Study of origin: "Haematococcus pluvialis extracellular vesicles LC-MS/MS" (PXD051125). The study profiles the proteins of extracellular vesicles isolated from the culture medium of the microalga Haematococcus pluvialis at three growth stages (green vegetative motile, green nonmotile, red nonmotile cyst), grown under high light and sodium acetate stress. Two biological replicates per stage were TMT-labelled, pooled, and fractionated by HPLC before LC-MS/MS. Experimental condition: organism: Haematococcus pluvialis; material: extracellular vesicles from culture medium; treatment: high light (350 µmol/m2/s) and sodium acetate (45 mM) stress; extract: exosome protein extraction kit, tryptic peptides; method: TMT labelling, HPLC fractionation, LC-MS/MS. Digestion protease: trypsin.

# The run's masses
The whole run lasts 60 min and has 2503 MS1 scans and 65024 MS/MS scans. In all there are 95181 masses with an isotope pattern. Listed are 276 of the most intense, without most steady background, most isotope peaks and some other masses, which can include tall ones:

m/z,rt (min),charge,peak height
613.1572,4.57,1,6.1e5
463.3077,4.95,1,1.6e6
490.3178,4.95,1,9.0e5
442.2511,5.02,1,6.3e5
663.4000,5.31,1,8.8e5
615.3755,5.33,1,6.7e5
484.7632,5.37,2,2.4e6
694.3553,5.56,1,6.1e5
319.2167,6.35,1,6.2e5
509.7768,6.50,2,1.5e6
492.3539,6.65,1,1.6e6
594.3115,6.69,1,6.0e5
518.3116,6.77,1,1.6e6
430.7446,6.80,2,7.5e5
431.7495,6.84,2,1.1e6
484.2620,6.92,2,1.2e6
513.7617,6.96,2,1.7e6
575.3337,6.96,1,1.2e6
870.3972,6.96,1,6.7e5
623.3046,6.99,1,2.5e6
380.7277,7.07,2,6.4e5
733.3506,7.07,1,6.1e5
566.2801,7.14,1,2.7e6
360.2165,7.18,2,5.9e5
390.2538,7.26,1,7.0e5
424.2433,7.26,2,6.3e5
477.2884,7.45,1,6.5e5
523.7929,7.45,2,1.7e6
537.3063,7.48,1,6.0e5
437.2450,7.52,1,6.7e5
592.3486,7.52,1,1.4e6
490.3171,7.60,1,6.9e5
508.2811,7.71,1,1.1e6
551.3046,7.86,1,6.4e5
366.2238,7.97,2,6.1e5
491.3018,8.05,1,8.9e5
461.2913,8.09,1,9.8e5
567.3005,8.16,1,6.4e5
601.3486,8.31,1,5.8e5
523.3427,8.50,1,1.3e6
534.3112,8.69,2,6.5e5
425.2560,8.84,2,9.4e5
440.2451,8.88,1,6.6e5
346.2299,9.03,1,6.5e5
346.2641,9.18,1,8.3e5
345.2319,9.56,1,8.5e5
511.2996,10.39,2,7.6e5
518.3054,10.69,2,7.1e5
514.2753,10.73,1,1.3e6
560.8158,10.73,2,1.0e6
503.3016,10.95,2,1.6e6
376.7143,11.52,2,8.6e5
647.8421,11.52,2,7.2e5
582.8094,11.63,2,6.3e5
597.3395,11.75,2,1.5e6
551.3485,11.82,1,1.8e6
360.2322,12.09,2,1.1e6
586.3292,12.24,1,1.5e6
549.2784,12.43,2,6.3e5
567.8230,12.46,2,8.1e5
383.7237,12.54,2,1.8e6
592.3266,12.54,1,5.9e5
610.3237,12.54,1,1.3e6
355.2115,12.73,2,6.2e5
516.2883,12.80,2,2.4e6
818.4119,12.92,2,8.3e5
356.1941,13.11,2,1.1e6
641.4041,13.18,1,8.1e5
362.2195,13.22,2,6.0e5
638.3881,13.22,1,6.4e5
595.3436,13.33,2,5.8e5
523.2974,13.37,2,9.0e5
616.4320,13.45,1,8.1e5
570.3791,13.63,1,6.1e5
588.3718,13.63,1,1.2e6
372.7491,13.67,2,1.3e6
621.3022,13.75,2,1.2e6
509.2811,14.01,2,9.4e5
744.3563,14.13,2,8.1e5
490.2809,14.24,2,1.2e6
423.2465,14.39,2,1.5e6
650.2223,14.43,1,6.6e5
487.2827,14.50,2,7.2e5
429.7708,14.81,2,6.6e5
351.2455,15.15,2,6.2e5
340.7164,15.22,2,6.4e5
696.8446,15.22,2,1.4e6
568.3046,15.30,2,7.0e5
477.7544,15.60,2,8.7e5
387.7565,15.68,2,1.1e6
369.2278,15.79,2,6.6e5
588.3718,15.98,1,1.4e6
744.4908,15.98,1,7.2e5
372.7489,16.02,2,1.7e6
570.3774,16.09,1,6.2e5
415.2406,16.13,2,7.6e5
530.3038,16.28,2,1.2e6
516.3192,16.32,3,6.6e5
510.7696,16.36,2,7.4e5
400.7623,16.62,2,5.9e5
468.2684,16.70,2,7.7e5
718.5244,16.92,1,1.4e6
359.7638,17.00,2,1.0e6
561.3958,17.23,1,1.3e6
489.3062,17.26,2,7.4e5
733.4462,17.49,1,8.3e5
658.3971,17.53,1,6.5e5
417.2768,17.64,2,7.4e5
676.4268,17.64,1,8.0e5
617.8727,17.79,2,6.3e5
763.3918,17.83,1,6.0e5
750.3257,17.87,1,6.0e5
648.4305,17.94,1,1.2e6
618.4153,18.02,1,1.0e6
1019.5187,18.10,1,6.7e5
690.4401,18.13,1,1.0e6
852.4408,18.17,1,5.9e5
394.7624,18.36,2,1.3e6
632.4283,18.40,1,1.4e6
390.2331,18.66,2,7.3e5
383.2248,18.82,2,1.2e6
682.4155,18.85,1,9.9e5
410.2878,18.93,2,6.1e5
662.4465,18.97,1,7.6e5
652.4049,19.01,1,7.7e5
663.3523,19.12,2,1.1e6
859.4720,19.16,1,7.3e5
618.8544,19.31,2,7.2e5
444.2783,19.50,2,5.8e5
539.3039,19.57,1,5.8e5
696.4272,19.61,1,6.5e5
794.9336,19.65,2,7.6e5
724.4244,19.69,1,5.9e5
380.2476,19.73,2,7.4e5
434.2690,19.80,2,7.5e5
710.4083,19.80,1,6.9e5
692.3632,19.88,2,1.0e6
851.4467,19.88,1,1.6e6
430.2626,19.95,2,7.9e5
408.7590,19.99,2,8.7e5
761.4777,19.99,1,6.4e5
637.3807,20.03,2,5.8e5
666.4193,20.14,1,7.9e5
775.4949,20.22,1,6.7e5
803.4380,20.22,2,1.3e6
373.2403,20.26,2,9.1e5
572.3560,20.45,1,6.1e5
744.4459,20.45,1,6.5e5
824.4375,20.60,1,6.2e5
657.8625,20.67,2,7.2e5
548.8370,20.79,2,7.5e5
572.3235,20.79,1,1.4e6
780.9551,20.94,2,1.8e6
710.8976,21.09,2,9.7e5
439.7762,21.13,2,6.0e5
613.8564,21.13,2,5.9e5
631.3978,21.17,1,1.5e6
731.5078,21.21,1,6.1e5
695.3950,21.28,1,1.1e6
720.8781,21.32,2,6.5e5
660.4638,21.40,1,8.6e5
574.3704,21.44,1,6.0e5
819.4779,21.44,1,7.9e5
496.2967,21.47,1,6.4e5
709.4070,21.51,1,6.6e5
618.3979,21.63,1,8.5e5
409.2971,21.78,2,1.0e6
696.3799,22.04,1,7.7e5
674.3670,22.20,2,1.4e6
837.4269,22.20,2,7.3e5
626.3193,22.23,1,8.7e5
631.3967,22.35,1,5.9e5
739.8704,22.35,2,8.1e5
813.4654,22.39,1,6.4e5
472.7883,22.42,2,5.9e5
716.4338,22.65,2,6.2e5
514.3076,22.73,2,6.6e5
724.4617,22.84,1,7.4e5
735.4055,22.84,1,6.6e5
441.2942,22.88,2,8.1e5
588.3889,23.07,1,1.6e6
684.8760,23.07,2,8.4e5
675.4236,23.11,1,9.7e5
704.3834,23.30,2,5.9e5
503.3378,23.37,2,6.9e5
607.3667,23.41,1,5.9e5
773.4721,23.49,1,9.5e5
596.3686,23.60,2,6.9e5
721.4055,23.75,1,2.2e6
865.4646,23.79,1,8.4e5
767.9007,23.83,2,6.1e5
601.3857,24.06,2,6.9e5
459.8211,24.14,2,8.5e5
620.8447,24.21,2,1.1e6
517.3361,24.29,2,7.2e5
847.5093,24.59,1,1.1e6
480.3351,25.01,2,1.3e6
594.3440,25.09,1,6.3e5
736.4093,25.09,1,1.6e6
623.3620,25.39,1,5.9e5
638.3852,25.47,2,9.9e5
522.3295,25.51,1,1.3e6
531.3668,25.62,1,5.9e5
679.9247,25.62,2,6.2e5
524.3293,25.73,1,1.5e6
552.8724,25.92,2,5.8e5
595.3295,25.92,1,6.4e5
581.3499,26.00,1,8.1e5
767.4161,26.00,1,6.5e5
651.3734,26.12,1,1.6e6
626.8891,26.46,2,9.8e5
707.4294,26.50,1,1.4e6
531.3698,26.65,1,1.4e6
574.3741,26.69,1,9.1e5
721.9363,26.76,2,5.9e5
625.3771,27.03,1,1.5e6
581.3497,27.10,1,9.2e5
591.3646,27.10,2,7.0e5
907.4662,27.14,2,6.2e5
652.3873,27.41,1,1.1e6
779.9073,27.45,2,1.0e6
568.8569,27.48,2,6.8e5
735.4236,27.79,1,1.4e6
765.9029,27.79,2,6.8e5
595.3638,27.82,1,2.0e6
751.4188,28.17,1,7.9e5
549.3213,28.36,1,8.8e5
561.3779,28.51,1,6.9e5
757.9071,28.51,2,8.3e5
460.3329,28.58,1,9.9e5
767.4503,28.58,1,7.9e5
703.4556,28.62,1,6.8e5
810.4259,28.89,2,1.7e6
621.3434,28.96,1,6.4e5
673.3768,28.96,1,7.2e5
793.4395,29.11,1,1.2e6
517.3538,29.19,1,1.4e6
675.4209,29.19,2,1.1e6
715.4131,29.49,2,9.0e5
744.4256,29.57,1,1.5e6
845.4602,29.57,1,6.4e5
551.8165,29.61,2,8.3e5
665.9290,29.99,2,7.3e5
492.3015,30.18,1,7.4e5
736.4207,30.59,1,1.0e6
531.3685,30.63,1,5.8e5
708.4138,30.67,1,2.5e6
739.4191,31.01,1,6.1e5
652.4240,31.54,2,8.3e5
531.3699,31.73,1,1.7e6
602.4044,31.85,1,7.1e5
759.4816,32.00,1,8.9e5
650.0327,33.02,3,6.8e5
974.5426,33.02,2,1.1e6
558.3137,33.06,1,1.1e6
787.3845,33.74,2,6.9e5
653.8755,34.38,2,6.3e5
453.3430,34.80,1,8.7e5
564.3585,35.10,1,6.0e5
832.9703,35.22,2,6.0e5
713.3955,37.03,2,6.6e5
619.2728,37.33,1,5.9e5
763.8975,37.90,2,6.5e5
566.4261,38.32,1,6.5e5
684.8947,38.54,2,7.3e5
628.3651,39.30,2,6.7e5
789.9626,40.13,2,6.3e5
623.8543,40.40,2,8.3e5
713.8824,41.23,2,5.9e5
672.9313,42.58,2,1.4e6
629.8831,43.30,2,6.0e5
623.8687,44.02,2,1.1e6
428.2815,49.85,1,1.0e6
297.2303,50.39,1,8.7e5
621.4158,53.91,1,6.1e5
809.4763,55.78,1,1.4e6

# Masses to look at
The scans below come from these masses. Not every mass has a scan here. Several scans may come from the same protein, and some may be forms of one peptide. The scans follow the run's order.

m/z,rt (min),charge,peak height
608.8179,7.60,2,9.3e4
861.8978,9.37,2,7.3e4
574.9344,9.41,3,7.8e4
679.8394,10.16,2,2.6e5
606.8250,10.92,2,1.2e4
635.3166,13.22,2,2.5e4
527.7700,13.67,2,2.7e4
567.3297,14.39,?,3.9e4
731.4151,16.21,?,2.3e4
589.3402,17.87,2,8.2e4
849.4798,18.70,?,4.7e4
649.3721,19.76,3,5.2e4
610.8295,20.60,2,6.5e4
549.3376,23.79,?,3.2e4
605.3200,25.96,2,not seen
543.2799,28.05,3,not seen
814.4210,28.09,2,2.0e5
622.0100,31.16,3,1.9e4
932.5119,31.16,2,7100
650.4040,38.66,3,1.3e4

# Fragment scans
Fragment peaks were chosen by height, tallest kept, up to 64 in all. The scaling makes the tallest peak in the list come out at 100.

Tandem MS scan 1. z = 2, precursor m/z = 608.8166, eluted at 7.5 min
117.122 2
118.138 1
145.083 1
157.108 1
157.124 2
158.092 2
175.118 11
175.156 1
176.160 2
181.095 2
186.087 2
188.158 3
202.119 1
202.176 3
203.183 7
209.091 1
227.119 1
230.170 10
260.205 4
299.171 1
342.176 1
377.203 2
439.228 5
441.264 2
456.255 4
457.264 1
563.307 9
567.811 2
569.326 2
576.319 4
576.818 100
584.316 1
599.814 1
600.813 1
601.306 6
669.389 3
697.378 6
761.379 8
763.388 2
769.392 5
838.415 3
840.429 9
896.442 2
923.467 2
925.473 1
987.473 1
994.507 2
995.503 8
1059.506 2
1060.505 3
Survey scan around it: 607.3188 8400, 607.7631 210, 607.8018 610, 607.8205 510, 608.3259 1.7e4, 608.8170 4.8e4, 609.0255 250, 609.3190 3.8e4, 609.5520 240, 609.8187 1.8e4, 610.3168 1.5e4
Possible identities: {"(tmt)-M(ox)AGAGQPSPR": "confident"}
From: Uncharacterized protein (HaLaN_20781, A0A699ZM05, Haematococcus lacustris)
Annotation: precursor-CH4SO++ = 576.818 | y1+ = 175.118 | whole tag = 230.170 | y9+ = 840.429 | b6+ = 761.379 | b6-CH4SO+ = 697.378 | y4-NH3+ = 439.228 | y8+ = 769.392 | y4+ = 456.255 | b1+ = 377.203 | b5-CH4SO+ = 569.326 | y1-NH3+ = 158.092 | b3-CH4SO+ = 441.264 | y1-H2O+ = 157.108 | precursor-H2O++ = 599.814 | y5+ = 584.316 | y3-NH3+ = 342.176

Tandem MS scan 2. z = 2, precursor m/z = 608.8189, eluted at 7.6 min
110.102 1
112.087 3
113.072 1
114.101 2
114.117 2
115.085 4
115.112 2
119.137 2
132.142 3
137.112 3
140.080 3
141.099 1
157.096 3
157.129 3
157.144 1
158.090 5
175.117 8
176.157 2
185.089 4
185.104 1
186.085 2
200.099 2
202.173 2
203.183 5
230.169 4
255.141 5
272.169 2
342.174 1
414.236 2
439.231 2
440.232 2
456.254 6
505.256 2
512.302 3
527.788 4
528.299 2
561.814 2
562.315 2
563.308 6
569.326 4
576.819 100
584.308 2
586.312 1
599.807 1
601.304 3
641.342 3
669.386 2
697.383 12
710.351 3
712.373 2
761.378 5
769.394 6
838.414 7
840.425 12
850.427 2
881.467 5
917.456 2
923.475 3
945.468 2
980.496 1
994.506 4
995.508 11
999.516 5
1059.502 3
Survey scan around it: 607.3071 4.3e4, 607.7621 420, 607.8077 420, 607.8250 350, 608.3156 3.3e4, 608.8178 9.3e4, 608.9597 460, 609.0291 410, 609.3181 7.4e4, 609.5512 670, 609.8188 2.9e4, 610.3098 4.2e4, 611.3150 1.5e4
The same precursor as scan 1 and at about the same time. Shared peaks include scan 1's b6+, y1+, y4+, y5+, y8+ and y9+.
Possible identities: {"(tmt)-M(ox)AGAGQPSPR": "confident"}
From: Uncharacterized protein (HaLaN_20781, A0A699ZM05, Haematococcus lacustris)
Annotation: precursor-CH4SO++ = 576.819 | b6-CH4SO+ = 697.383 | y9+ = 840.425 | y1+ = 175.117 | y4+ = 456.254 | y8+ = 769.394 | b6+ = 761.378 | y1-NH3+ = 158.090 | b8-CH4SO+ = 881.467 | y2-NH3+ = 255.141 | whole tag = 230.169 | b4-CH4SO+ = 512.302 | Imm-R-NH3 = 112.087 | y6+ = 641.342 | y7+ = 712.373 | internal GAG = 186.085 | y5+ = 584.308 | b8+ = 945.468 | b3+ = 505.256 | y2+ = 272.169 | y4-NH3+ = 439.231 | y3-NH3+ = 342.174 | precursor-H2O++ = 599.807

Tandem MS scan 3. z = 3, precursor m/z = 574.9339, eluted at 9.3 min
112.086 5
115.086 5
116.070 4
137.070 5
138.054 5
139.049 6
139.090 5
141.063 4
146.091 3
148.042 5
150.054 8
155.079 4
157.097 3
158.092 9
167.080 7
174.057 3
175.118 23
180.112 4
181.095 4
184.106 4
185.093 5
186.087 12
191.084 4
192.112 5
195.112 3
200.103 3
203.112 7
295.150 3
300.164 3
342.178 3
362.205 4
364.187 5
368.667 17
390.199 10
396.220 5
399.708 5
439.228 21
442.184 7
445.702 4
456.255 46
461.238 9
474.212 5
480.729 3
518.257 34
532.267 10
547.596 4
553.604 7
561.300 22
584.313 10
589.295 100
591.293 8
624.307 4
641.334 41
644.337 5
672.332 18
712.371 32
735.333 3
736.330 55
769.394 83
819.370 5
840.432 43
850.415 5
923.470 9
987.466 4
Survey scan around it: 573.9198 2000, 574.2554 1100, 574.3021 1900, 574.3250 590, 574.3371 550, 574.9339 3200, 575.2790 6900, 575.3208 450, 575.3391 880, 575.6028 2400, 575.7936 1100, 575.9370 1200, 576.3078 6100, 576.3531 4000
Compared with scan 2, the neutral mass is about 506.16 Da heavier. Shared peaks include scan 2's y1+, y4+, y5+, y6+, y7+, y8+ and y9+.
Possible identities: {"(tmt)-C(cam)AGAM(ox)M(ox)AGAGQPSPR": "confident"}
From: Uncharacterized protein (HaLaN_20781, A0A699ZM05, Haematococcus lacustris)
Annotation: b4+ = 589.295 | y8+ = 769.394 | b5+ = 736.330 | y4+ = 456.255 | y9+ = 840.432 | y6+ = 641.334 | b3+ = 518.257 | y7+ = 712.371 | y1+ = 175.118 | a4+ = 561.300 | y4-NH3+ = 439.228 | b5-CH4SO+ = 672.332 | internal GQ = 186.087 | b1+ = 390.199 | y5+ = 584.313 | b2+ = 461.238 | y1-NH3+ = 158.092 | y10-CH4SO+ = 923.470 | internal PS-H2O = 167.080 | precursor-CH4SO+++ = 553.604 | internal PS = 185.093 | b6-CH4SO+ = 819.370 | Imm-R-NH3 = 112.086 | y10+ = 987.466 | a1+ = 362.205 | y6-NH3+ = 624.307 | y3-NH3+ = 342.178 | internal PS-CO = 157.097 | internal AGA = 200.103

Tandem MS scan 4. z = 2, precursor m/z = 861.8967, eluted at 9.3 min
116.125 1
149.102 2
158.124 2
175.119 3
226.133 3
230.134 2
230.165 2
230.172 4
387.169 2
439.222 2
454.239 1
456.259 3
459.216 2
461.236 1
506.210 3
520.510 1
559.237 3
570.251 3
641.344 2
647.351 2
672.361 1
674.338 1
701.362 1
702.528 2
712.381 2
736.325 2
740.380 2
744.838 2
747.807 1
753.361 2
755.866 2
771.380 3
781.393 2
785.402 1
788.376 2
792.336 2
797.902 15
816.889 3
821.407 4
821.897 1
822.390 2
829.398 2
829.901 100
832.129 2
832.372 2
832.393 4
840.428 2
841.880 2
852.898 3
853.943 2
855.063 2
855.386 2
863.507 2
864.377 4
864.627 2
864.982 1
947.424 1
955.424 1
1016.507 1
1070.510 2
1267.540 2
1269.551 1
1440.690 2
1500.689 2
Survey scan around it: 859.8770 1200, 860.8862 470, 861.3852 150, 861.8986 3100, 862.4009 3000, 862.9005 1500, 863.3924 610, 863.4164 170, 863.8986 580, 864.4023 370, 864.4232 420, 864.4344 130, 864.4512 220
The same neutral mass as scan 3, at another charge and at about the same time. Recurring here: scan 3's b2+, b5+, y1+, y4+, y6+, y7+ and y9+.
Possible identities: {"(tmt)-C(cam)AGAM(ox)M(ox)AGAGQPSPR": "probable"}
From: Uncharacterized protein (HaLaN_20781, A0A699ZM05, Haematococcus lacustris)
Annotation: precursor-CH4SO++ = 829.901 | whole tag = 230.172 | y1+ = 175.119 | precursor-H2O++ = 852.898 | y11-NH3++ = 559.237 | y4+ = 456.259 | y9+ = 840.428 | y7+ = 712.381 | y4-NH3+ = 439.222 | b11+ = 1267.540 | y6+ = 641.344 | b5+ = 736.325 | y11-CH4SO+ = 1070.510 | b2+ = 461.236 | b8-CH4SO+ = 947.424

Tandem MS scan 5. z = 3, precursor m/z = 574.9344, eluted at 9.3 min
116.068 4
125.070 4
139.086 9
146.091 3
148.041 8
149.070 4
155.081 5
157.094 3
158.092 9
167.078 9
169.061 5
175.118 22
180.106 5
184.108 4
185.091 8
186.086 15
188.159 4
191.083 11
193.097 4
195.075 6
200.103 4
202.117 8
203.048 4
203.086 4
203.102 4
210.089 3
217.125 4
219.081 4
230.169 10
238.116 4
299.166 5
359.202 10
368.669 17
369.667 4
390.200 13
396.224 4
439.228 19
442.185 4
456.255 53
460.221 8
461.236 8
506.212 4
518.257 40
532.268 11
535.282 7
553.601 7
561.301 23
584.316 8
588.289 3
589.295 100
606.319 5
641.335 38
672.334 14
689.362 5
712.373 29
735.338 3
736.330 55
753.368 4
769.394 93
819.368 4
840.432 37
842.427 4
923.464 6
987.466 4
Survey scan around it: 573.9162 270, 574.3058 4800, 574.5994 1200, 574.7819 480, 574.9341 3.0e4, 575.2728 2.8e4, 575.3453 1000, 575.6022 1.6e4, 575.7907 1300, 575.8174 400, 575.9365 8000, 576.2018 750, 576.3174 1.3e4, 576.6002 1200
Same precursor as scan 3 and at about the same time. Shared peaks include that scan's y1+, y4+, y5+, y6+, y7+, y8+, y9+ and y10+.
Possible identities: {"(tmt)-C(cam)AGAM(ox)M(ox)AGAGQPSPR": "confident"}
From: Uncharacterized protein (HaLaN_20781, A0A699ZM05, Haematococcus lacustris)
Annotation: b4+ = 589.295 | y8+ = 769.394 | b5+ = 736.330 | y4+ = 456.255 | b3+ = 518.257 | y6+ = 641.335 | y9+ = 840.432 | y7+ = 712.373 | a4+ = 561.301 | y1+ = 175.118 | y4-NH3+ = 439.228 | internal GQ = 186.086 | b5-CH4SO+ = 672.334 | b1+ = 390.200 | internal AM(ox)-CO = 191.083 | y3+ = 359.202 | whole tag = 230.169 | y1-NH3+ = 158.092 | y5+ = 584.316 | internal PS = 185.091 | b2+ = 461.236 | precursor-CH4SO+++ = 553.601 | y10-CH4SO+ = 923.464 | y3++ = 180.106 | b6-CH4SO+ = 819.368 | y10+ = 987.466 | internal AM(ox) = 219.081 | internal AGA = 200.103

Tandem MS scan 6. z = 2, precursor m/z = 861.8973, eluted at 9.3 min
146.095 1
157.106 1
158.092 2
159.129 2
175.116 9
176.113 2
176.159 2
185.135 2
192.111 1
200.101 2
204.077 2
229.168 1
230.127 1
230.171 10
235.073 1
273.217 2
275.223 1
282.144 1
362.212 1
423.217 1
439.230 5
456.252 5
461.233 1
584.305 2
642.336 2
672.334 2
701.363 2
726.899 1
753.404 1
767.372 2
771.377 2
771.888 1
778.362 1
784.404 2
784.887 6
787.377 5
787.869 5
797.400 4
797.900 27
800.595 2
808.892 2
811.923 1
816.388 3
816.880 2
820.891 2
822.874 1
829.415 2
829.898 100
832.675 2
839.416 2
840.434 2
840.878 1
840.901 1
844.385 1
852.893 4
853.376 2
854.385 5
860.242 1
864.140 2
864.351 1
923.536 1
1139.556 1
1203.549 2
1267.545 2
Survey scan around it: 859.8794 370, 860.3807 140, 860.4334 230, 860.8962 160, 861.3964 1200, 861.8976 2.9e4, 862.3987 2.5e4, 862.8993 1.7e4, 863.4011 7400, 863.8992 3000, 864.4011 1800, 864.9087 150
The same neutral mass as scan 3, at another charge and at about the same time. Shared peaks include scan 3's b2+, y1+, y4+, y5+ and y9+.
Possible identities: {"(tmt)-C(cam)AGAM(ox)M(ox)AGAGQPSPR": "probable"}
From: Uncharacterized protein (HaLaN_20781, A0A699ZM05, Haematococcus lacustris)
Annotation: y1+ = 175.116 | y4+ = 456.252 | y4-NH3+ = 439.230 | precursor-H2O++ = 852.893 | y9+ = 840.434 | y1-NH3+ = 158.092 | y5+ = 584.305 | precursor-NH3++ = 853.376 | b11+ = 1267.545 | y1-H2O+ = 157.106 | b2+ = 461.233 | a1+ = 362.212

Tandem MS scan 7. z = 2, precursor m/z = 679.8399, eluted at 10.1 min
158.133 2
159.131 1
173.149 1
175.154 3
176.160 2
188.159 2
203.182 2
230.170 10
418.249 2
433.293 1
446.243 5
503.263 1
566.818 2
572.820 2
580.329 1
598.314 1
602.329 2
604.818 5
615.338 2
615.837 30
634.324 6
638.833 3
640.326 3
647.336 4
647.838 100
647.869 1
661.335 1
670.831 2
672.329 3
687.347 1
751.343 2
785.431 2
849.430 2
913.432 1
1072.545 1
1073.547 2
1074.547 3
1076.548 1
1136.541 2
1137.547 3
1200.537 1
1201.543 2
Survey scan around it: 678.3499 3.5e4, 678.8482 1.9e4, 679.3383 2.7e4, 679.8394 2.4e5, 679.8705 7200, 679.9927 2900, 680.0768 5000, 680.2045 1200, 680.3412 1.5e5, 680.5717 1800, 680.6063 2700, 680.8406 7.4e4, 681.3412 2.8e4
Possible identities: {"(tmt)-TDGM(ox)EM(ox)GK(tmt)": "probable"}
From: Glycine cleavage system P protein (HaLaN_19297, A0A699ZT26, Haematococcus lacustris)
Annotation: precursor-CH4SO++ = 647.838 | whole tag = 230.170 | b2+ = 446.243 | a2+ = 418.249 | precursor-H2O++ = 670.831 | y6-CH4SO+ = 849.430 | b3+ = 503.263 | y2+ = 433.293 | y6+ = 913.432 | y3+ = 580.329

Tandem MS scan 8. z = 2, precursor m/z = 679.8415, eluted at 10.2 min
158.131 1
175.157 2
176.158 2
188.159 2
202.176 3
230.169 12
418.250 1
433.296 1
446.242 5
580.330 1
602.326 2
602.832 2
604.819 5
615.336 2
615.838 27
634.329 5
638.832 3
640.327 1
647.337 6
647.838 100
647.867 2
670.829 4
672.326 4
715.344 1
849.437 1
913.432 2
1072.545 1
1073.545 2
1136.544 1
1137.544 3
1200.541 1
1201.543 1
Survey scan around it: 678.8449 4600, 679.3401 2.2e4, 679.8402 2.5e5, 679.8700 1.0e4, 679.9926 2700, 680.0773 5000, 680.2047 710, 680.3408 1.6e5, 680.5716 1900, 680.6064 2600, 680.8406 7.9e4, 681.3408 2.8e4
The same precursor as scan 7 and at about the same time. Recurring here: that scan's b2+, y2+, y3+ and y6+.
Possible identities: {"(tmt)-TDGM(ox)EM(ox)GK(tmt)": "probable"}
From: Glycine cleavage system P protein (HaLaN_19297, A0A699ZT26, Haematococcus lacustris)
Annotation: precursor-CH4SO++ = 647.838 | whole tag = 230.169 | b2+ = 446.242 | precursor-H2O++ = 670.829 | y6+ = 913.432 | y2+ = 433.296 | a2+ = 418.250 | y6-CH4SO+ = 849.437 | y3+ = 580.330 | b5-CH4SO+ = 715.344

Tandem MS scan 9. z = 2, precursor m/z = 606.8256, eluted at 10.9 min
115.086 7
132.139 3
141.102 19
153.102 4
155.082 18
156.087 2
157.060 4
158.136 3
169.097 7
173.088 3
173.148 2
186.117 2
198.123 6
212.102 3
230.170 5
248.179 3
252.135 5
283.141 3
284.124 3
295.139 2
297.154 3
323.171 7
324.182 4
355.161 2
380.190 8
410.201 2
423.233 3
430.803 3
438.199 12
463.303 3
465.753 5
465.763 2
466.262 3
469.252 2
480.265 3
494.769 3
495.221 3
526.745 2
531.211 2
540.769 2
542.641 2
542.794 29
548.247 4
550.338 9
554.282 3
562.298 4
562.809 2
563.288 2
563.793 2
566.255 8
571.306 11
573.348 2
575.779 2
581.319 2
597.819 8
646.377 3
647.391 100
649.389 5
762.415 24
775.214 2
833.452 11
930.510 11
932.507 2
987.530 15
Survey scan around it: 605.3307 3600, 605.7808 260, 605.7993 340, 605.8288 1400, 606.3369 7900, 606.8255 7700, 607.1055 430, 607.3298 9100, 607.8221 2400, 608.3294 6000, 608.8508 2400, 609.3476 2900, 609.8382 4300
Possible identities: {"AGPGPADPSSK(tmt)": "confident"}
From: Uncharacterized protein (HaLaN_25172, A0A6A0A486, Haematococcus lacustris)
Annotation: y4+ = 647.391 | y9++ = 542.794 | y5+ = 762.415 | internal PA-CO = 141.102 | internal GP = 155.082 | y8+ = 987.530 | internal PGPAD = 438.199 | y6+ = 833.452 | y7+ = 930.510 | y10++ = 571.306 | y3+ = 550.338 | b5+ = 380.190 | b7+ = 566.255 | precursor-H2O++ = 597.819 | internal PA = 169.097 | internal PGPA = 323.171 | a3+ = 198.123 | internal PGP = 252.135 | whole tag = 230.170 | y10-H2O++ = 562.298 | b7-H2O+ = 548.247 | y2+ = 463.303 | internal PAD = 284.124 | internal GPG = 212.102 | b4+ = 283.141 | y7++ = 465.763

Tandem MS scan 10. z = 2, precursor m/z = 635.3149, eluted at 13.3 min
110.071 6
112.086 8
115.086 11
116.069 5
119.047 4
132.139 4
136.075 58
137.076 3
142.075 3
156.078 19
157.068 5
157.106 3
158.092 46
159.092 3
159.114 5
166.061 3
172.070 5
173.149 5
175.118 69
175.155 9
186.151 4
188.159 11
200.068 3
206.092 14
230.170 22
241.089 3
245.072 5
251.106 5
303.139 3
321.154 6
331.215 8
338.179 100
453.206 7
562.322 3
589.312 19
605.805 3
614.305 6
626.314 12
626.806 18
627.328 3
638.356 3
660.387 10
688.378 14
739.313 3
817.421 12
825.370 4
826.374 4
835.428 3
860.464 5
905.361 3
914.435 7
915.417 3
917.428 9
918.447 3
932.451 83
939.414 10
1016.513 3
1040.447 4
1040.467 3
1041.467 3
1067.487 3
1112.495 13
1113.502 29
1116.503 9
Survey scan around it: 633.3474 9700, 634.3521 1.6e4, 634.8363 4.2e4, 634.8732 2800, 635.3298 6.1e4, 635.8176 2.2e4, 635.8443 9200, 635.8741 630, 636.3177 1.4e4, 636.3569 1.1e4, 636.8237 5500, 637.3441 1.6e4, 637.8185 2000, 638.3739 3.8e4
Possible identities: {"(tmt)-TNGSVEDYR": "confident"}
From: Glycine cleavage system P protein (HaLaN_19297, A0A699ZT26, Haematococcus lacustris)
Annotation: y2+ = 338.179 | b7+ = 932.451 | y1+ = 175.118 | Imm-Y = 136.075 | y1-NH3+ = 158.092 | whole tag = 230.170 | b4+ = 589.312 | precursor-NH3++ = 626.806 | b5+ = 688.378 | b6+ = 817.421 | precursor-H2O++ = 626.314 | a5+ = 660.387 | y8+ = 939.414 | b1+ = 331.215 | Imm-R-NH3 = 112.086 | b7-H2O+ = 914.435 | y3+ = 453.206 | y2-NH3+ = 321.154 | internal NG = 172.070 | y7+ isotope = 826.374 | y7+ = 825.370 | Imm-Y isotope = 137.076 | y1-H2O+ = 157.106 | b7-NH3+ = 915.417

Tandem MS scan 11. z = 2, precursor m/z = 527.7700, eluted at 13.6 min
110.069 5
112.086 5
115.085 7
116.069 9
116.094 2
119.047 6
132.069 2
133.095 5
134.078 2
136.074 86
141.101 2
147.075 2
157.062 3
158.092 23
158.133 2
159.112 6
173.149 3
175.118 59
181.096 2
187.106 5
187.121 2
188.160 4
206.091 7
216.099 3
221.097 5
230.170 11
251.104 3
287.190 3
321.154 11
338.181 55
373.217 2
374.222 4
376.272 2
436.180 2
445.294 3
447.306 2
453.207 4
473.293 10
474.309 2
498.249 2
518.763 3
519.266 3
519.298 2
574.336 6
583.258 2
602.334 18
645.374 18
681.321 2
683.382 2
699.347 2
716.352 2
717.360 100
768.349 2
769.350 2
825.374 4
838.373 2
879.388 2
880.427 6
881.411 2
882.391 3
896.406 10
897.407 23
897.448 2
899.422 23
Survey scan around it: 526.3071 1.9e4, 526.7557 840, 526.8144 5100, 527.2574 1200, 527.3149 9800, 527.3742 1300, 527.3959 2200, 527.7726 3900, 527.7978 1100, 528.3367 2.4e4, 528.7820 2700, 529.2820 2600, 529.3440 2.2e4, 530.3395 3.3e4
Relative to scan 10, the neutral mass is about 215.09 Da lighter. The peaks in common include that scan's y1+, y2+ and y3+. Moved by the same mass: that scan's b4+ to 374.222 (b2+ here), b5+ to 473.293 (b3+ here), b6+ to 602.334 (b4+ here), b7+ to 717.360 (b5+ here).
Possible identities: {"(tmt)-GSVEDYR": "confident"}
From: Glycine cleavage system P protein (HaLaN_19297, A0A699ZT26, Haematococcus lacustris)
Annotation: b5+ = 717.360 | Imm-Y = 136.074 | y1+ = 175.118 | y2+ = 338.181 | y1-NH3+ = 158.092 | b4+ = 602.334 | y2-NH3+ = 321.154 | whole tag = 230.170 | b3+ = 473.293 | a4+ = 574.336 | b6+ = 880.427 | internal SV-CO = 159.112 | Imm-R-NH3 = 112.086 | internal SV = 187.106 | b2+ = 374.222 | y3+ = 453.207 | precursor-H2O++ isotope = 519.266 | a3+ = 445.294 | precursor-H2O++ = 518.763 | b1+ = 287.190 | y6+ = 768.349 | b5-H2O+ = 699.347 | y5+ = 681.321 | y3-NH3+ = 436.180

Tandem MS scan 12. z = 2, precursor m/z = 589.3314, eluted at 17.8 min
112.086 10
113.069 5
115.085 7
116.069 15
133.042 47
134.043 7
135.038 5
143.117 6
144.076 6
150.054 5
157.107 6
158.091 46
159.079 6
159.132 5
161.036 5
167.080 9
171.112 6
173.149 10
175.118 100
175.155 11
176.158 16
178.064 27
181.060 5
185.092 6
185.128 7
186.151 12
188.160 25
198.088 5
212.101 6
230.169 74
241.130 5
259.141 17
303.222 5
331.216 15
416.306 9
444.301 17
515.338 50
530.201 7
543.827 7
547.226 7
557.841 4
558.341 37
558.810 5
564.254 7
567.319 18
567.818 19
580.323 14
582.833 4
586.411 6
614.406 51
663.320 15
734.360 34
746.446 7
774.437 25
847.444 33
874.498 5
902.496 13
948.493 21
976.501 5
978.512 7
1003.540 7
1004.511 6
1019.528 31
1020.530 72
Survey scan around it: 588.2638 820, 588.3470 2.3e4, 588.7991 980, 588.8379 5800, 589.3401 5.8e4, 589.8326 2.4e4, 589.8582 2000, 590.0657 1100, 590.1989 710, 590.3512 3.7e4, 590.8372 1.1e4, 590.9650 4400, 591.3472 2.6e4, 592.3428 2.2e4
Possible identities: {"(tmt)-TIAVC(cam)QTR": "confident"}
From: Glycine cleavage system P protein (HaLaN_19297, A0A699ZT26, Haematococcus lacustris)
Annotation: y1+ = 175.118 | whole tag = 230.169 | b4+ = 614.406 | b3+ = 515.338 | Imm-C(cam) = 133.042 | y1-NH3+ = 158.091 | y6+ = 734.360 | y7+ = 847.444 | b5+ = 774.437 | b2+ = 444.301 | y2-NH3+ = 259.141 | y5+ = 663.320 | b1+ = 331.216 | precursor-H2O++ = 580.323 | b6+ = 902.496 | Imm-R-NH3 = 112.086 | a2+ = 416.306 | y4-NH3+ = 547.226 | a5+ = 746.446 | b7+ = 1003.540 | y4+ = 564.254 | internal IA = 185.128 | internal AV = 171.112 | internal AV-CO = 143.117 | a4+ = 586.411 | y1-H2O+ = 157.107 | a1+ = 303.222 | a6+ = 874.498

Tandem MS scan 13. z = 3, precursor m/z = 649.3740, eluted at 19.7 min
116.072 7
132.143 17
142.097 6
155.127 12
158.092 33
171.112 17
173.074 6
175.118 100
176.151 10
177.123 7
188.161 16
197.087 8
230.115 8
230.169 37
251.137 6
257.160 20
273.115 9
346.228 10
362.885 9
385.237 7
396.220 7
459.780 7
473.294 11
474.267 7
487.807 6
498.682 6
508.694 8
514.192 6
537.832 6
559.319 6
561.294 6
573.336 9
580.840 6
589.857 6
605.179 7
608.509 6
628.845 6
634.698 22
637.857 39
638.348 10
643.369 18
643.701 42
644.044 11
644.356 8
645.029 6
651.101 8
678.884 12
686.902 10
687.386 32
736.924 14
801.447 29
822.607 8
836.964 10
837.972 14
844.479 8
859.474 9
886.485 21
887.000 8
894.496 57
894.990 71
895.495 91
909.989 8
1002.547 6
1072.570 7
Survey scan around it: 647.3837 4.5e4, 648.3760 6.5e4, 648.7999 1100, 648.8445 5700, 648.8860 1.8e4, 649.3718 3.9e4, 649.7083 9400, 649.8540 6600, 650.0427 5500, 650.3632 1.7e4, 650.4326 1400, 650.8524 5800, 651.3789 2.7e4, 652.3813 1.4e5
Possible identities: {"(tmt)-TK(tmt)GEAGTGNVVEAVR": "confident"}
From: pyridoxal 5'-phosphate synthase (glutamine hydrolyzing) (HaLaN_04959, A0A6A0A1S0, Haematococcus lacustris)
Annotation: y1+ = 175.118 | precursor-NH3+++ = 643.701 | b9++ = 637.857 | whole tag = 230.169 | y1-NH3+ = 158.092 | b10++ = 687.386 | b12++ = 801.447 | b14++ = 886.485 | y2-NH3+ = 257.160 | precursor-H2O+++ = 643.369 | internal AV = 171.112 | b11++ = 736.924 | b10-NH3++ = 678.884 | b5++ = 473.294 | b13++ = 836.964 | y5+ = 573.336 | internal AGT = 230.115 | y11+ = 1072.570 | y4+ = 474.267 | b9-H2O++ = 628.845 | b8++ = 580.840

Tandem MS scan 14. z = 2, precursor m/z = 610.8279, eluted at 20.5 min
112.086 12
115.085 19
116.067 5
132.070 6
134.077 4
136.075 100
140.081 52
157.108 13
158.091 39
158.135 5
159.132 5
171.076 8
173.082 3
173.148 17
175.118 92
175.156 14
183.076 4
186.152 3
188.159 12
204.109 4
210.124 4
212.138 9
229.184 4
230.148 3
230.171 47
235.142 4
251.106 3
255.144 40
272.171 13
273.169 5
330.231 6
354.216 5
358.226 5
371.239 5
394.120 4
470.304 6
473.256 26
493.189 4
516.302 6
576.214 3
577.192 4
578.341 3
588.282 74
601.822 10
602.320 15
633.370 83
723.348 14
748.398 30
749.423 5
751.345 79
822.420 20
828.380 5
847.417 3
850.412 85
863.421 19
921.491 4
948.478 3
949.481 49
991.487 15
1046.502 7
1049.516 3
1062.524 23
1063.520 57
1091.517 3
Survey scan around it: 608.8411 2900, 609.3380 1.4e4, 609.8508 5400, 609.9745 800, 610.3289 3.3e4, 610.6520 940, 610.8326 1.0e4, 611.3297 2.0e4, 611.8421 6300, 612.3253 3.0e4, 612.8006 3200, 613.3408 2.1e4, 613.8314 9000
Possible identities: {"(tmt)-QDDYVVPR": "confident"}
From: Uncharacterized protein (HaLaN_25172, A0A6A0A486, Haematococcus lacustris)
Annotation: Imm-Y = 136.075 | y1+ = 175.118 | b5+ = 850.412 | y5+ = 633.370 | b4+ = 751.345 | b3+ = 588.282 | b6+ = 949.481 | whole tag = 230.171 | y2-NH3+ = 255.144 | y1-NH3+ = 158.091 | y6+ = 748.398 | b2+ = 473.256 | a5+ = 822.420 | y7+ = 863.421 | precursor-H2O++ isotope = 602.320 | a4+ = 723.348 | y1-H2O+ = 157.108 | y2+ = 272.171 | Imm-R-NH3 = 112.086 | precursor-H2O++ = 601.822 | y4+ = 470.304 | a1+ = 330.231 | y3-NH3+ = 354.216 | y3+ = 371.239 | b1+ = 358.226 | internal DDYV = 493.189 | a6+ = 921.491 | internal DDY = 394.120

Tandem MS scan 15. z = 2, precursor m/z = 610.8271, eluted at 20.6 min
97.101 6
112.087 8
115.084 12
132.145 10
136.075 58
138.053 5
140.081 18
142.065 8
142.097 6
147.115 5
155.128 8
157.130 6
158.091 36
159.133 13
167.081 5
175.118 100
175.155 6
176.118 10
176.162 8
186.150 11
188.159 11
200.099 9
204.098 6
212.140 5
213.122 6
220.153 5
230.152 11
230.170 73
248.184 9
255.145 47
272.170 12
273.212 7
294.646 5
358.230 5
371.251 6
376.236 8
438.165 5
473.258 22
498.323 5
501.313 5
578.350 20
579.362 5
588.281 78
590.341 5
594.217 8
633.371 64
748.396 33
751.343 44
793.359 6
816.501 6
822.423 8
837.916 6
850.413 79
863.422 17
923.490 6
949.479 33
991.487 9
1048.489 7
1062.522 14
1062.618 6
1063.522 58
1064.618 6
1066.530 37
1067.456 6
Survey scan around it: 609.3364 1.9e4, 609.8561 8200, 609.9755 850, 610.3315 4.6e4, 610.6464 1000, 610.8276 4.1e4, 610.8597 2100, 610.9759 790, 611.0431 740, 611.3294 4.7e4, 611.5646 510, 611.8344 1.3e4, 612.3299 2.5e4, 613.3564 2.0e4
Same precursor as scan 14 and at about the same time. The peaks in common include that scan's b4+, b5+, b6+, y1+, y2+, y5+, y6+ and y7+.
Possible identities: {"(tmt)-QDDYVVPR": "confident"}
From: Uncharacterized protein (HaLaN_25172, A0A6A0A486, Haematococcus lacustris)
Annotation: y1+ = 175.118 | b5+ = 850.413 | b3+ = 588.281 | whole tag = 230.170 | y5+ = 633.371 | Imm-Y = 136.075 | y2-NH3+ = 255.145 | b4+ = 751.343 | y1-NH3+ = 158.091 | b6+ = 949.479 | y6+ = 748.396 | b2+ = 473.258 | y7+ = 863.422 | y2+ = 272.170 | Imm-R-NH3 = 112.087 | b1+ = 358.230

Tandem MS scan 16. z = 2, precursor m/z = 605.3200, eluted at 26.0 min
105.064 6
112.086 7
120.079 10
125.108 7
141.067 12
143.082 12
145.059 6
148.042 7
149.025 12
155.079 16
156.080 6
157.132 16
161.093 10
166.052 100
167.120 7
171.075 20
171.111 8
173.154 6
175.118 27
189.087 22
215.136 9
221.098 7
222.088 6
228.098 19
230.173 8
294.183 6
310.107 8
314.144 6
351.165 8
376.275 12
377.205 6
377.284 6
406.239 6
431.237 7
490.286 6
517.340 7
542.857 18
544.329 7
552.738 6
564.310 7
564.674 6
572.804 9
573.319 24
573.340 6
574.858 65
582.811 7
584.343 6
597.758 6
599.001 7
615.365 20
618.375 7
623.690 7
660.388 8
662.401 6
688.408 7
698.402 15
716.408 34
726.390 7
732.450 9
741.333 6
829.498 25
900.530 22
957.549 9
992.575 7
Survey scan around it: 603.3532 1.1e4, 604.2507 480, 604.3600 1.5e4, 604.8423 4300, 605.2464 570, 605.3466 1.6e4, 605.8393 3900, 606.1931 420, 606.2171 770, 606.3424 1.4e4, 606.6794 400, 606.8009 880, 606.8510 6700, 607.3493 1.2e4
Possible identities: {"(tmt)-GASVATIAGSM(ox)": "confident"}
From: Uncharacterized protein (HaLaN_25172, A0A6A0A486, Haematococcus lacustris)
Annotation: y1+ = 166.052 | b6+ = 716.408 | b7+ = 829.498 | precursor-CH4SO++ = 573.319 | b8+ = 900.530 | y2-CH4SO+ = 189.087 | b5+ = 615.365 | b6-H2O+ = 698.402 | b9+ = 957.549 | y3+ = 310.107 | y1-H2O+ = 148.042 | b4+ = 544.329

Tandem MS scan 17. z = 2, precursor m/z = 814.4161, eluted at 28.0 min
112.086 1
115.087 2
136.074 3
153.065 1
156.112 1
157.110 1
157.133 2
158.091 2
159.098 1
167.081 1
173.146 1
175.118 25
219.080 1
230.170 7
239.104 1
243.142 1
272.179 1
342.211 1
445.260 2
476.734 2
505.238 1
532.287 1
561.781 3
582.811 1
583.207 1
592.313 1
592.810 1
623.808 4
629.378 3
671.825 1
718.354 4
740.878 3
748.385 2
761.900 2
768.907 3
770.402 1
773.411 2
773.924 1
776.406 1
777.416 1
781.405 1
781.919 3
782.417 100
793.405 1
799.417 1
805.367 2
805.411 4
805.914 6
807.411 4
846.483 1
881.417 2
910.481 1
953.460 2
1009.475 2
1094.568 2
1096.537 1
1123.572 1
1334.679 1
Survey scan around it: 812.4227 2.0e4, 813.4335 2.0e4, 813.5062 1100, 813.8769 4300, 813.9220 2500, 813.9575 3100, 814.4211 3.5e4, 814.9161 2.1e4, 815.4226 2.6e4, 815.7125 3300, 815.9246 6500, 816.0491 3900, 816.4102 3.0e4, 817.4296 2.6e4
Possible identities: {"(tmt)-SGASGEYAGLM(ox)AIR": "likely"}
From: Glycine cleavage system P protein (HaLaN_19297, A0A699ZT26, Haematococcus lacustris), if the peptide is right
Annotation: precursor-CH4SO++ = 782.417 | y1+ = 175.118 | whole tag = 230.170 | precursor-H2O++ isotope = 805.914 | b6+ = 718.354 | precursor-H2O++ = 805.411 | Imm-Y = 136.074 | b7+ = 881.417 | b3+ = 445.260 | b9+ = 1009.475 | y1-NH3+ = 158.091 | y8-CH4SO+ = 846.483 | y3-NH3+ = 342.211 | y8+ = 910.481 | b4+ = 532.287 | y10+ = 1096.537 | Imm-R-NH3 = 112.086

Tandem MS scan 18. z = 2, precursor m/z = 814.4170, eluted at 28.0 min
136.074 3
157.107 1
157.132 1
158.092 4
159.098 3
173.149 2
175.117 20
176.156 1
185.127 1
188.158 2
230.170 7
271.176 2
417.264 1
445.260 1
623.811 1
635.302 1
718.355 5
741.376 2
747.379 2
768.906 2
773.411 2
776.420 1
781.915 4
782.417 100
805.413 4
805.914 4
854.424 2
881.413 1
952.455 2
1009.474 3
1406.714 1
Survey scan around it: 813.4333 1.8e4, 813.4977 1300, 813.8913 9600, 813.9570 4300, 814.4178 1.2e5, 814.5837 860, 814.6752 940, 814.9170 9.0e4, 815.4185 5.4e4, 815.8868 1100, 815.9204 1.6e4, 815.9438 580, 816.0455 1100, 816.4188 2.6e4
Possible identities: {"(tmt)-SGASGEYAGLM(ox)AIR": "probable"}
From: Glycine cleavage system P protein (HaLaN_19297, A0A699ZT26, Haematococcus lacustris)
Annotation: precursor-CH4SO++ = 782.417 | y1+ = 175.117 | whole tag = 230.170 | b6+ = 718.355 | precursor-H2O++ isotope = 805.914 | y1-NH3+ = 158.092 | precursor-H2O++ = 805.413 | Imm-Y = 136.074 | b9+ = 1009.474 | b8+ = 952.455 | y2-NH3+ = 271.176 | b7+ = 881.413 | b3+ = 445.260 | a3+ = 417.264 | y1-H2O+ = 157.107

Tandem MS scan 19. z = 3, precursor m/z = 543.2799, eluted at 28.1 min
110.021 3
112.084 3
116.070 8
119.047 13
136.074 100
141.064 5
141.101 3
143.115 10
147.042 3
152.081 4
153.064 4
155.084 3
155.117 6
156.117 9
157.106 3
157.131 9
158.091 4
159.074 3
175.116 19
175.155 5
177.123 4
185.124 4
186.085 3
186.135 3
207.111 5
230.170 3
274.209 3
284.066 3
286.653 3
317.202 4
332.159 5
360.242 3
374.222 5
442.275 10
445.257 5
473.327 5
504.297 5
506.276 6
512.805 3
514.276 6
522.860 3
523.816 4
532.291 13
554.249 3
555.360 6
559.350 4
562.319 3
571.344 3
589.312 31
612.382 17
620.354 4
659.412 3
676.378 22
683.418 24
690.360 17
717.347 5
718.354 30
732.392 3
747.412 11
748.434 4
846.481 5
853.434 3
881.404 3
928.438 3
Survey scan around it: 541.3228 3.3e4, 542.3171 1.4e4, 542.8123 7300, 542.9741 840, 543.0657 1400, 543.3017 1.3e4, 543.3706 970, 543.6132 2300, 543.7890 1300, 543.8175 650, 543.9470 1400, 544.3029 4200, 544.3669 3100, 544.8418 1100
The same neutral mass as scan 18, at another charge and at about the same time. The peaks in common include scan 18's b3+, b6+, b7+ and y1+.
Possible identities: {"(tmt)-SGASGEYAGLM(ox)AIR": "confident"}
From: Glycine cleavage system P protein (HaLaN_19297, A0A699ZT26, Haematococcus lacustris)
Annotation: Imm-Y = 136.074 | b5+ = 589.312 | b6+ = 718.354 | y7-CH4SO+ = 683.418 | y6+ = 676.378 | y1+ = 175.116 | y6-CH4SO+ = 612.382 | a6+ = 690.360 | b4+ = 532.291 | y7+ = 747.412 | y4-CH4SO+ = 442.275 | y4+ = 506.276 | y5-CH4SO+ = 555.360 | b4-H2O+ = 514.276 | y8-CH4SO+ = 846.481 | b3+ = 445.257 | b2+ = 374.222 | a4+ = 504.297 | y1-NH3+ = 158.091 | b1+ = 317.202 | y1-H2O+ = 157.106 | whole tag = 230.170 | b7+ = 881.404

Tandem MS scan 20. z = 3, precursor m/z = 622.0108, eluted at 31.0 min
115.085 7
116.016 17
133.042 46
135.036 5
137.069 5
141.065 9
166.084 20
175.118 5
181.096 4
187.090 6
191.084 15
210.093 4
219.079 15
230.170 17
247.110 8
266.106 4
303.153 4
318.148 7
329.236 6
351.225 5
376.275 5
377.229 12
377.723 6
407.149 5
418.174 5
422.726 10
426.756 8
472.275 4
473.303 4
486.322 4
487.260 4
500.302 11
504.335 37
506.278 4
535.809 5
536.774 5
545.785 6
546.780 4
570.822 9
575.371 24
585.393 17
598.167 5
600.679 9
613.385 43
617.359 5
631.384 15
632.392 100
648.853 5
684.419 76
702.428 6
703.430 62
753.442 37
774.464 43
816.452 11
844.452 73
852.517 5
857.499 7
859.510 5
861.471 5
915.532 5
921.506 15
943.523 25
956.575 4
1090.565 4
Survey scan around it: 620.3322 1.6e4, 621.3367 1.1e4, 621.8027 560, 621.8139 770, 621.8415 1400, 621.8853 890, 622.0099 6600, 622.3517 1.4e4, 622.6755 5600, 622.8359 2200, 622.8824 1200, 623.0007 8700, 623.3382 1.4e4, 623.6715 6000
Possible identities: {"(tmt)-VNGLAC(cam)VM(ox)AAGAQK(tmt)": "confident"}
From: Glycine cleavage system P protein (HaLaN_19297, A0A699ZT26, Haematococcus lacustris)
Annotation: y4+ = 632.392 | b5+ = 684.419 | b6+ = 844.452 | y5+ = 703.430 | Imm-C(cam) = 133.042 | b4+ = 613.385 | y6+ = 774.464 | y2+ = 504.335 | b7+ = 943.523 | y3+ = 575.371 | a4+ = 585.393 | whole tag = 230.170 | internal M(ox)A = 219.079 | y7+ = 921.506 | internal M(ox)A-CO = 191.084 | b3+ = 500.302 | precursor-CH4SO+++ = 600.679 | internal VM(ox) = 247.110 | y7-CH4SO+ = 857.499 | internal VM(ox)A = 318.148 | b1+ = 329.236 | a7+ = 915.532 | y1+ = 376.275 | y2-H2O+ = 486.322 | y8-CH4SO+ = 956.575 | b8+ = 1090.565

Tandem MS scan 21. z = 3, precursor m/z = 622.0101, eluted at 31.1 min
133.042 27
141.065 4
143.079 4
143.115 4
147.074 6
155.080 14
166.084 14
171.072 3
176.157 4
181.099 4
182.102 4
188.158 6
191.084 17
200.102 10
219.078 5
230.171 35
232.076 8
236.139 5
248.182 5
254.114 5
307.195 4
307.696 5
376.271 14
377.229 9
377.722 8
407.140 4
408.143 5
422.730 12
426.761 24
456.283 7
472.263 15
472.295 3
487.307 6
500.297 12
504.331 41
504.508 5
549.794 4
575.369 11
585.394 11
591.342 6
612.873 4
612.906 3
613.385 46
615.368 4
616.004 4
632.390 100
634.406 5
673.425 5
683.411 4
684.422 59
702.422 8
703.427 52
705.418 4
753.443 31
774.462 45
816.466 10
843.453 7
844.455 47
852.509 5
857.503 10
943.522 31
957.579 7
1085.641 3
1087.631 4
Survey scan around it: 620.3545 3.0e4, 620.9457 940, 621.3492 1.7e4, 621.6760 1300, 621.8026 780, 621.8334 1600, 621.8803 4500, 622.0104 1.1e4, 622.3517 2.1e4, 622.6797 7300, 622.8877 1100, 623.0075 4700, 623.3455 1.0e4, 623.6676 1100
Same precursor as scan 20 and at about the same time. The peaks in common include scan 20's b6+, b7+, y1+, y2+, y3+, y4+, y5+ and y6+.
Possible identities: {"(tmt)-VNGLAC(cam)VM(ox)AAGAQK(tmt)": "confident"}
From: Glycine cleavage system P protein (HaLaN_19297, A0A699ZT26, Haematococcus lacustris)
Annotation: y4+ = 632.390 | b5+ = 684.422 | y5+ = 703.427 | b6+ = 844.455 | b4+ = 613.385 | y6+ = 774.462 | y2+ = 504.331 | whole tag = 230.171 | b7+ = 943.522 | Imm-C(cam) = 133.042 | internal M(ox)A-CO = 191.084 | y1+ = 376.271 | b3+ = 500.297 | y3+ = 575.369 | y7-CH4SO+ = 857.503 | internal AQ = 200.102 | internal AC(cam) = 232.076 | y2-NH3+ = 487.307 | internal M(ox)A = 219.078 | y4-NH3+ = 615.368 | precursor-H2O+++ = 616.004 | internal C(cam)VM(ox) = 407.140

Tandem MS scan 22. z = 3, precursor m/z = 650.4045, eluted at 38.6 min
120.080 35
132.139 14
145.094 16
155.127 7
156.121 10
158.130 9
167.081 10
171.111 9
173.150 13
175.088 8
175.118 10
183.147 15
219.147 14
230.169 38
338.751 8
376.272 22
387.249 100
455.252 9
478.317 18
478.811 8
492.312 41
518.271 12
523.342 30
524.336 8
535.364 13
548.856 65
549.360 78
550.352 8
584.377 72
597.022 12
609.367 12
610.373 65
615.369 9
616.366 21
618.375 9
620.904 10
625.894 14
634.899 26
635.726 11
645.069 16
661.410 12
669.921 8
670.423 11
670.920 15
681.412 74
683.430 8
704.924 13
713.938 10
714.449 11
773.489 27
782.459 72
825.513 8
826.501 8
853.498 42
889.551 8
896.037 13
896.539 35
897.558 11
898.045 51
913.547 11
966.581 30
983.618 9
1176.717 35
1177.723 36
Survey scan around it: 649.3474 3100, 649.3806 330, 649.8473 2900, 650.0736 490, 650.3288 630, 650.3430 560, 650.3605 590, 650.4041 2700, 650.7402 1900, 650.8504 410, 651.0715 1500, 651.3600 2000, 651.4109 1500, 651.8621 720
Possible identities: {"(tmt)-AK(tmt)DPLLATASFK(tmt)": "confident"}
From: Uncharacterized protein (HaLaN_25172, A0A6A0A486, Haematococcus lacustris)
Annotation: b3++ = 387.249 | b6++ isotope = 549.360 | y4+ = 681.412 | b7++ = 584.377 | y5+ = 782.459 | b6++ = 548.856 | y3+ = 610.373 | y6+ = 853.498 | b5++ = 492.312 | whole tag = 230.169 | y9+ isotope = 1177.723 | Imm-F = 120.080 | y9+ = 1176.717 | y2+ = 523.342 | y7+ = 966.581 | b3+ = 773.489 | b8++ = 634.899 | y1+ = 376.272 | b9++ isotope = 670.920 | b8-H2O++ = 625.894 | b10-H2O++ = 704.924 | b9-H2O++ = 661.410 | b9++ = 670.423 | b10++ = 713.938 | b5+ = 983.618 | internal K(tmt)DPL = 683.430

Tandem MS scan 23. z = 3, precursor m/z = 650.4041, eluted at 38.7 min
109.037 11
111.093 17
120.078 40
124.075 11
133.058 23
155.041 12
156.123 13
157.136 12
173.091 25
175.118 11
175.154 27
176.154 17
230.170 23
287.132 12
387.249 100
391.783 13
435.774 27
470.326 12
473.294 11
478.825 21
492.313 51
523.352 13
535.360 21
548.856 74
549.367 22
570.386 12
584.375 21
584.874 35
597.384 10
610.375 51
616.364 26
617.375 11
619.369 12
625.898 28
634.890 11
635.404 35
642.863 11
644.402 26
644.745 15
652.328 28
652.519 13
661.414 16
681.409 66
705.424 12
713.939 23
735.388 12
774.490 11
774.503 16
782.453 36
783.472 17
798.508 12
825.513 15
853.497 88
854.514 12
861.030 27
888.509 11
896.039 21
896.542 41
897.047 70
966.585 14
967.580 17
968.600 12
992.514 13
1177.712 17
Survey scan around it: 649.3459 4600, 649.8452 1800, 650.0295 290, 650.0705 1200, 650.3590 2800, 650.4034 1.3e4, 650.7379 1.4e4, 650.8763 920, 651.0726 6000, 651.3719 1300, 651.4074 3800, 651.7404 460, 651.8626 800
Same precursor as scan 22 and at about the same time. Shared peaks include that scan's b7++, b10++, y2+, y3+, y4+, y5+, y6+ and y7+.
Possible identities: {"(tmt)-AK(tmt)DPLLATASFK(tmt)": "confident"}
From: Uncharacterized protein (HaLaN_25172, A0A6A0A486, Haematococcus lacustris)
Annotation: b3++ = 387.249 | y6+ = 853.497 | b6++ = 548.856 | y4+ = 681.409 | b5++ = 492.313 | y3+ = 610.375 | Imm-F = 120.078 | y5+ = 782.453 | b8-H2O++ = 625.898 | b4++ = 435.774 | precursor-H2O+++ = 644.402 | internal AT = 173.091 | whole tag = 230.170 | b10++ = 713.939 | b7++ = 584.375 | b9-H2O++ = 661.414 | y7+ = 966.585 | y2+ = 523.352 | b10-NH3++ = 705.424 | internal K(tmt)D = 473.294

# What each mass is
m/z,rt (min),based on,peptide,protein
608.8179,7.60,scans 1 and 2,(tmt)-M(ox)AGAGQPSPR,Uncharacterized protein (A0A699ZM05)
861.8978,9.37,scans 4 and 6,(tmt)-C(cam)AGAM(ox)M(ox)AGAGQPSPR,Uncharacterized protein (A0A699ZM05)
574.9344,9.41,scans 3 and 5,(tmt)-C(cam)AGAM(ox)M(ox)AGAGQPSPR,Uncharacterized protein (A0A699ZM05)
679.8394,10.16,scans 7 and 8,(tmt)-TDGM(ox)EM(ox)GK(tmt),Glycine cleavage system P protein (A0A699ZT26)
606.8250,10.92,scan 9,AGPGPADPSSK(tmt),Uncharacterized protein (A0A6A0A486)
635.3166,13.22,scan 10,(tmt)-TNGSVEDYR,Glycine cleavage system P protein (A0A699ZT26)
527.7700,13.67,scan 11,(tmt)-GSVEDYR,Glycine cleavage system P protein (A0A699ZT26)
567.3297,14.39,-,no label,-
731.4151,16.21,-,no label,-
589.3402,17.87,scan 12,(tmt)-TIAVC(cam)QTR,Glycine cleavage system P protein (A0A699ZT26)
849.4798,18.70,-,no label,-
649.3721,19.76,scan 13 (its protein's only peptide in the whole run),(tmt)-TK(tmt)GEAGTGNVVEAVR,pyridoxal 5'-phosphate synthase (glutamine hydrolyzing) (A0A6A0A1S0) (rests on one peptide)
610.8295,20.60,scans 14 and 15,(tmt)-QDDYVVPR,Uncharacterized protein (A0A6A0A486)
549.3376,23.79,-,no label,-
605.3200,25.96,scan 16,(tmt)-GASVATIAGSM(ox),Uncharacterized protein (A0A6A0A486)
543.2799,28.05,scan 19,(tmt)-SGASGEYAGLM(ox)AIR,Glycine cleavage system P protein (A0A699ZT26)
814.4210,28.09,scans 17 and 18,(tmt)-SGASGEYAGLM(ox)AIR,Glycine cleavage system P protein (A0A699ZT26)
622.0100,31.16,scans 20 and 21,(tmt)-VNGLAC(cam)VM(ox)AAGAQK(tmt),Glycine cleavage system P protein (A0A699ZT26)
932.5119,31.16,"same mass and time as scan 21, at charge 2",(tmt)-VNGLAC(cam)VM(ox)AAGAQK(tmt),Glycine cleavage system P protein (A0A699ZT26)
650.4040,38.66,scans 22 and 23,(tmt)-AK(tmt)DPLLATASFK(tmt),Uncharacterized protein (A0A6A0A486)

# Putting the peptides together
- Scans 1, 2, 3, 4, 5 and 6: 2 peptides of Uncharacterized protein (HaLaN_20781, A0A699ZM05, Haematococcus lacustris). These scans cover residues 17-31 of its 56 residues.
- Scans 7, 8, 10, 11, 12, 18, 19, 20 and 21: 6 peptides of Glycine cleavage system P protein (HaLaN_19297, A0A699ZT26, Haematococcus lacustris). These scans cover residues 96-103, 238-245, 277-285, 419-432 and 633-646 of its 878 residues. Scan 17 may belong here too.
- Scans 9, 14, 15, 16, 22 and 23: 4 peptides of Uncharacterized protein (HaLaN_25172, A0A6A0A486, Haematococcus lacustris). These scans cover residues 43-54, 295-302, 316-326 and 481-491 of its 674 residues.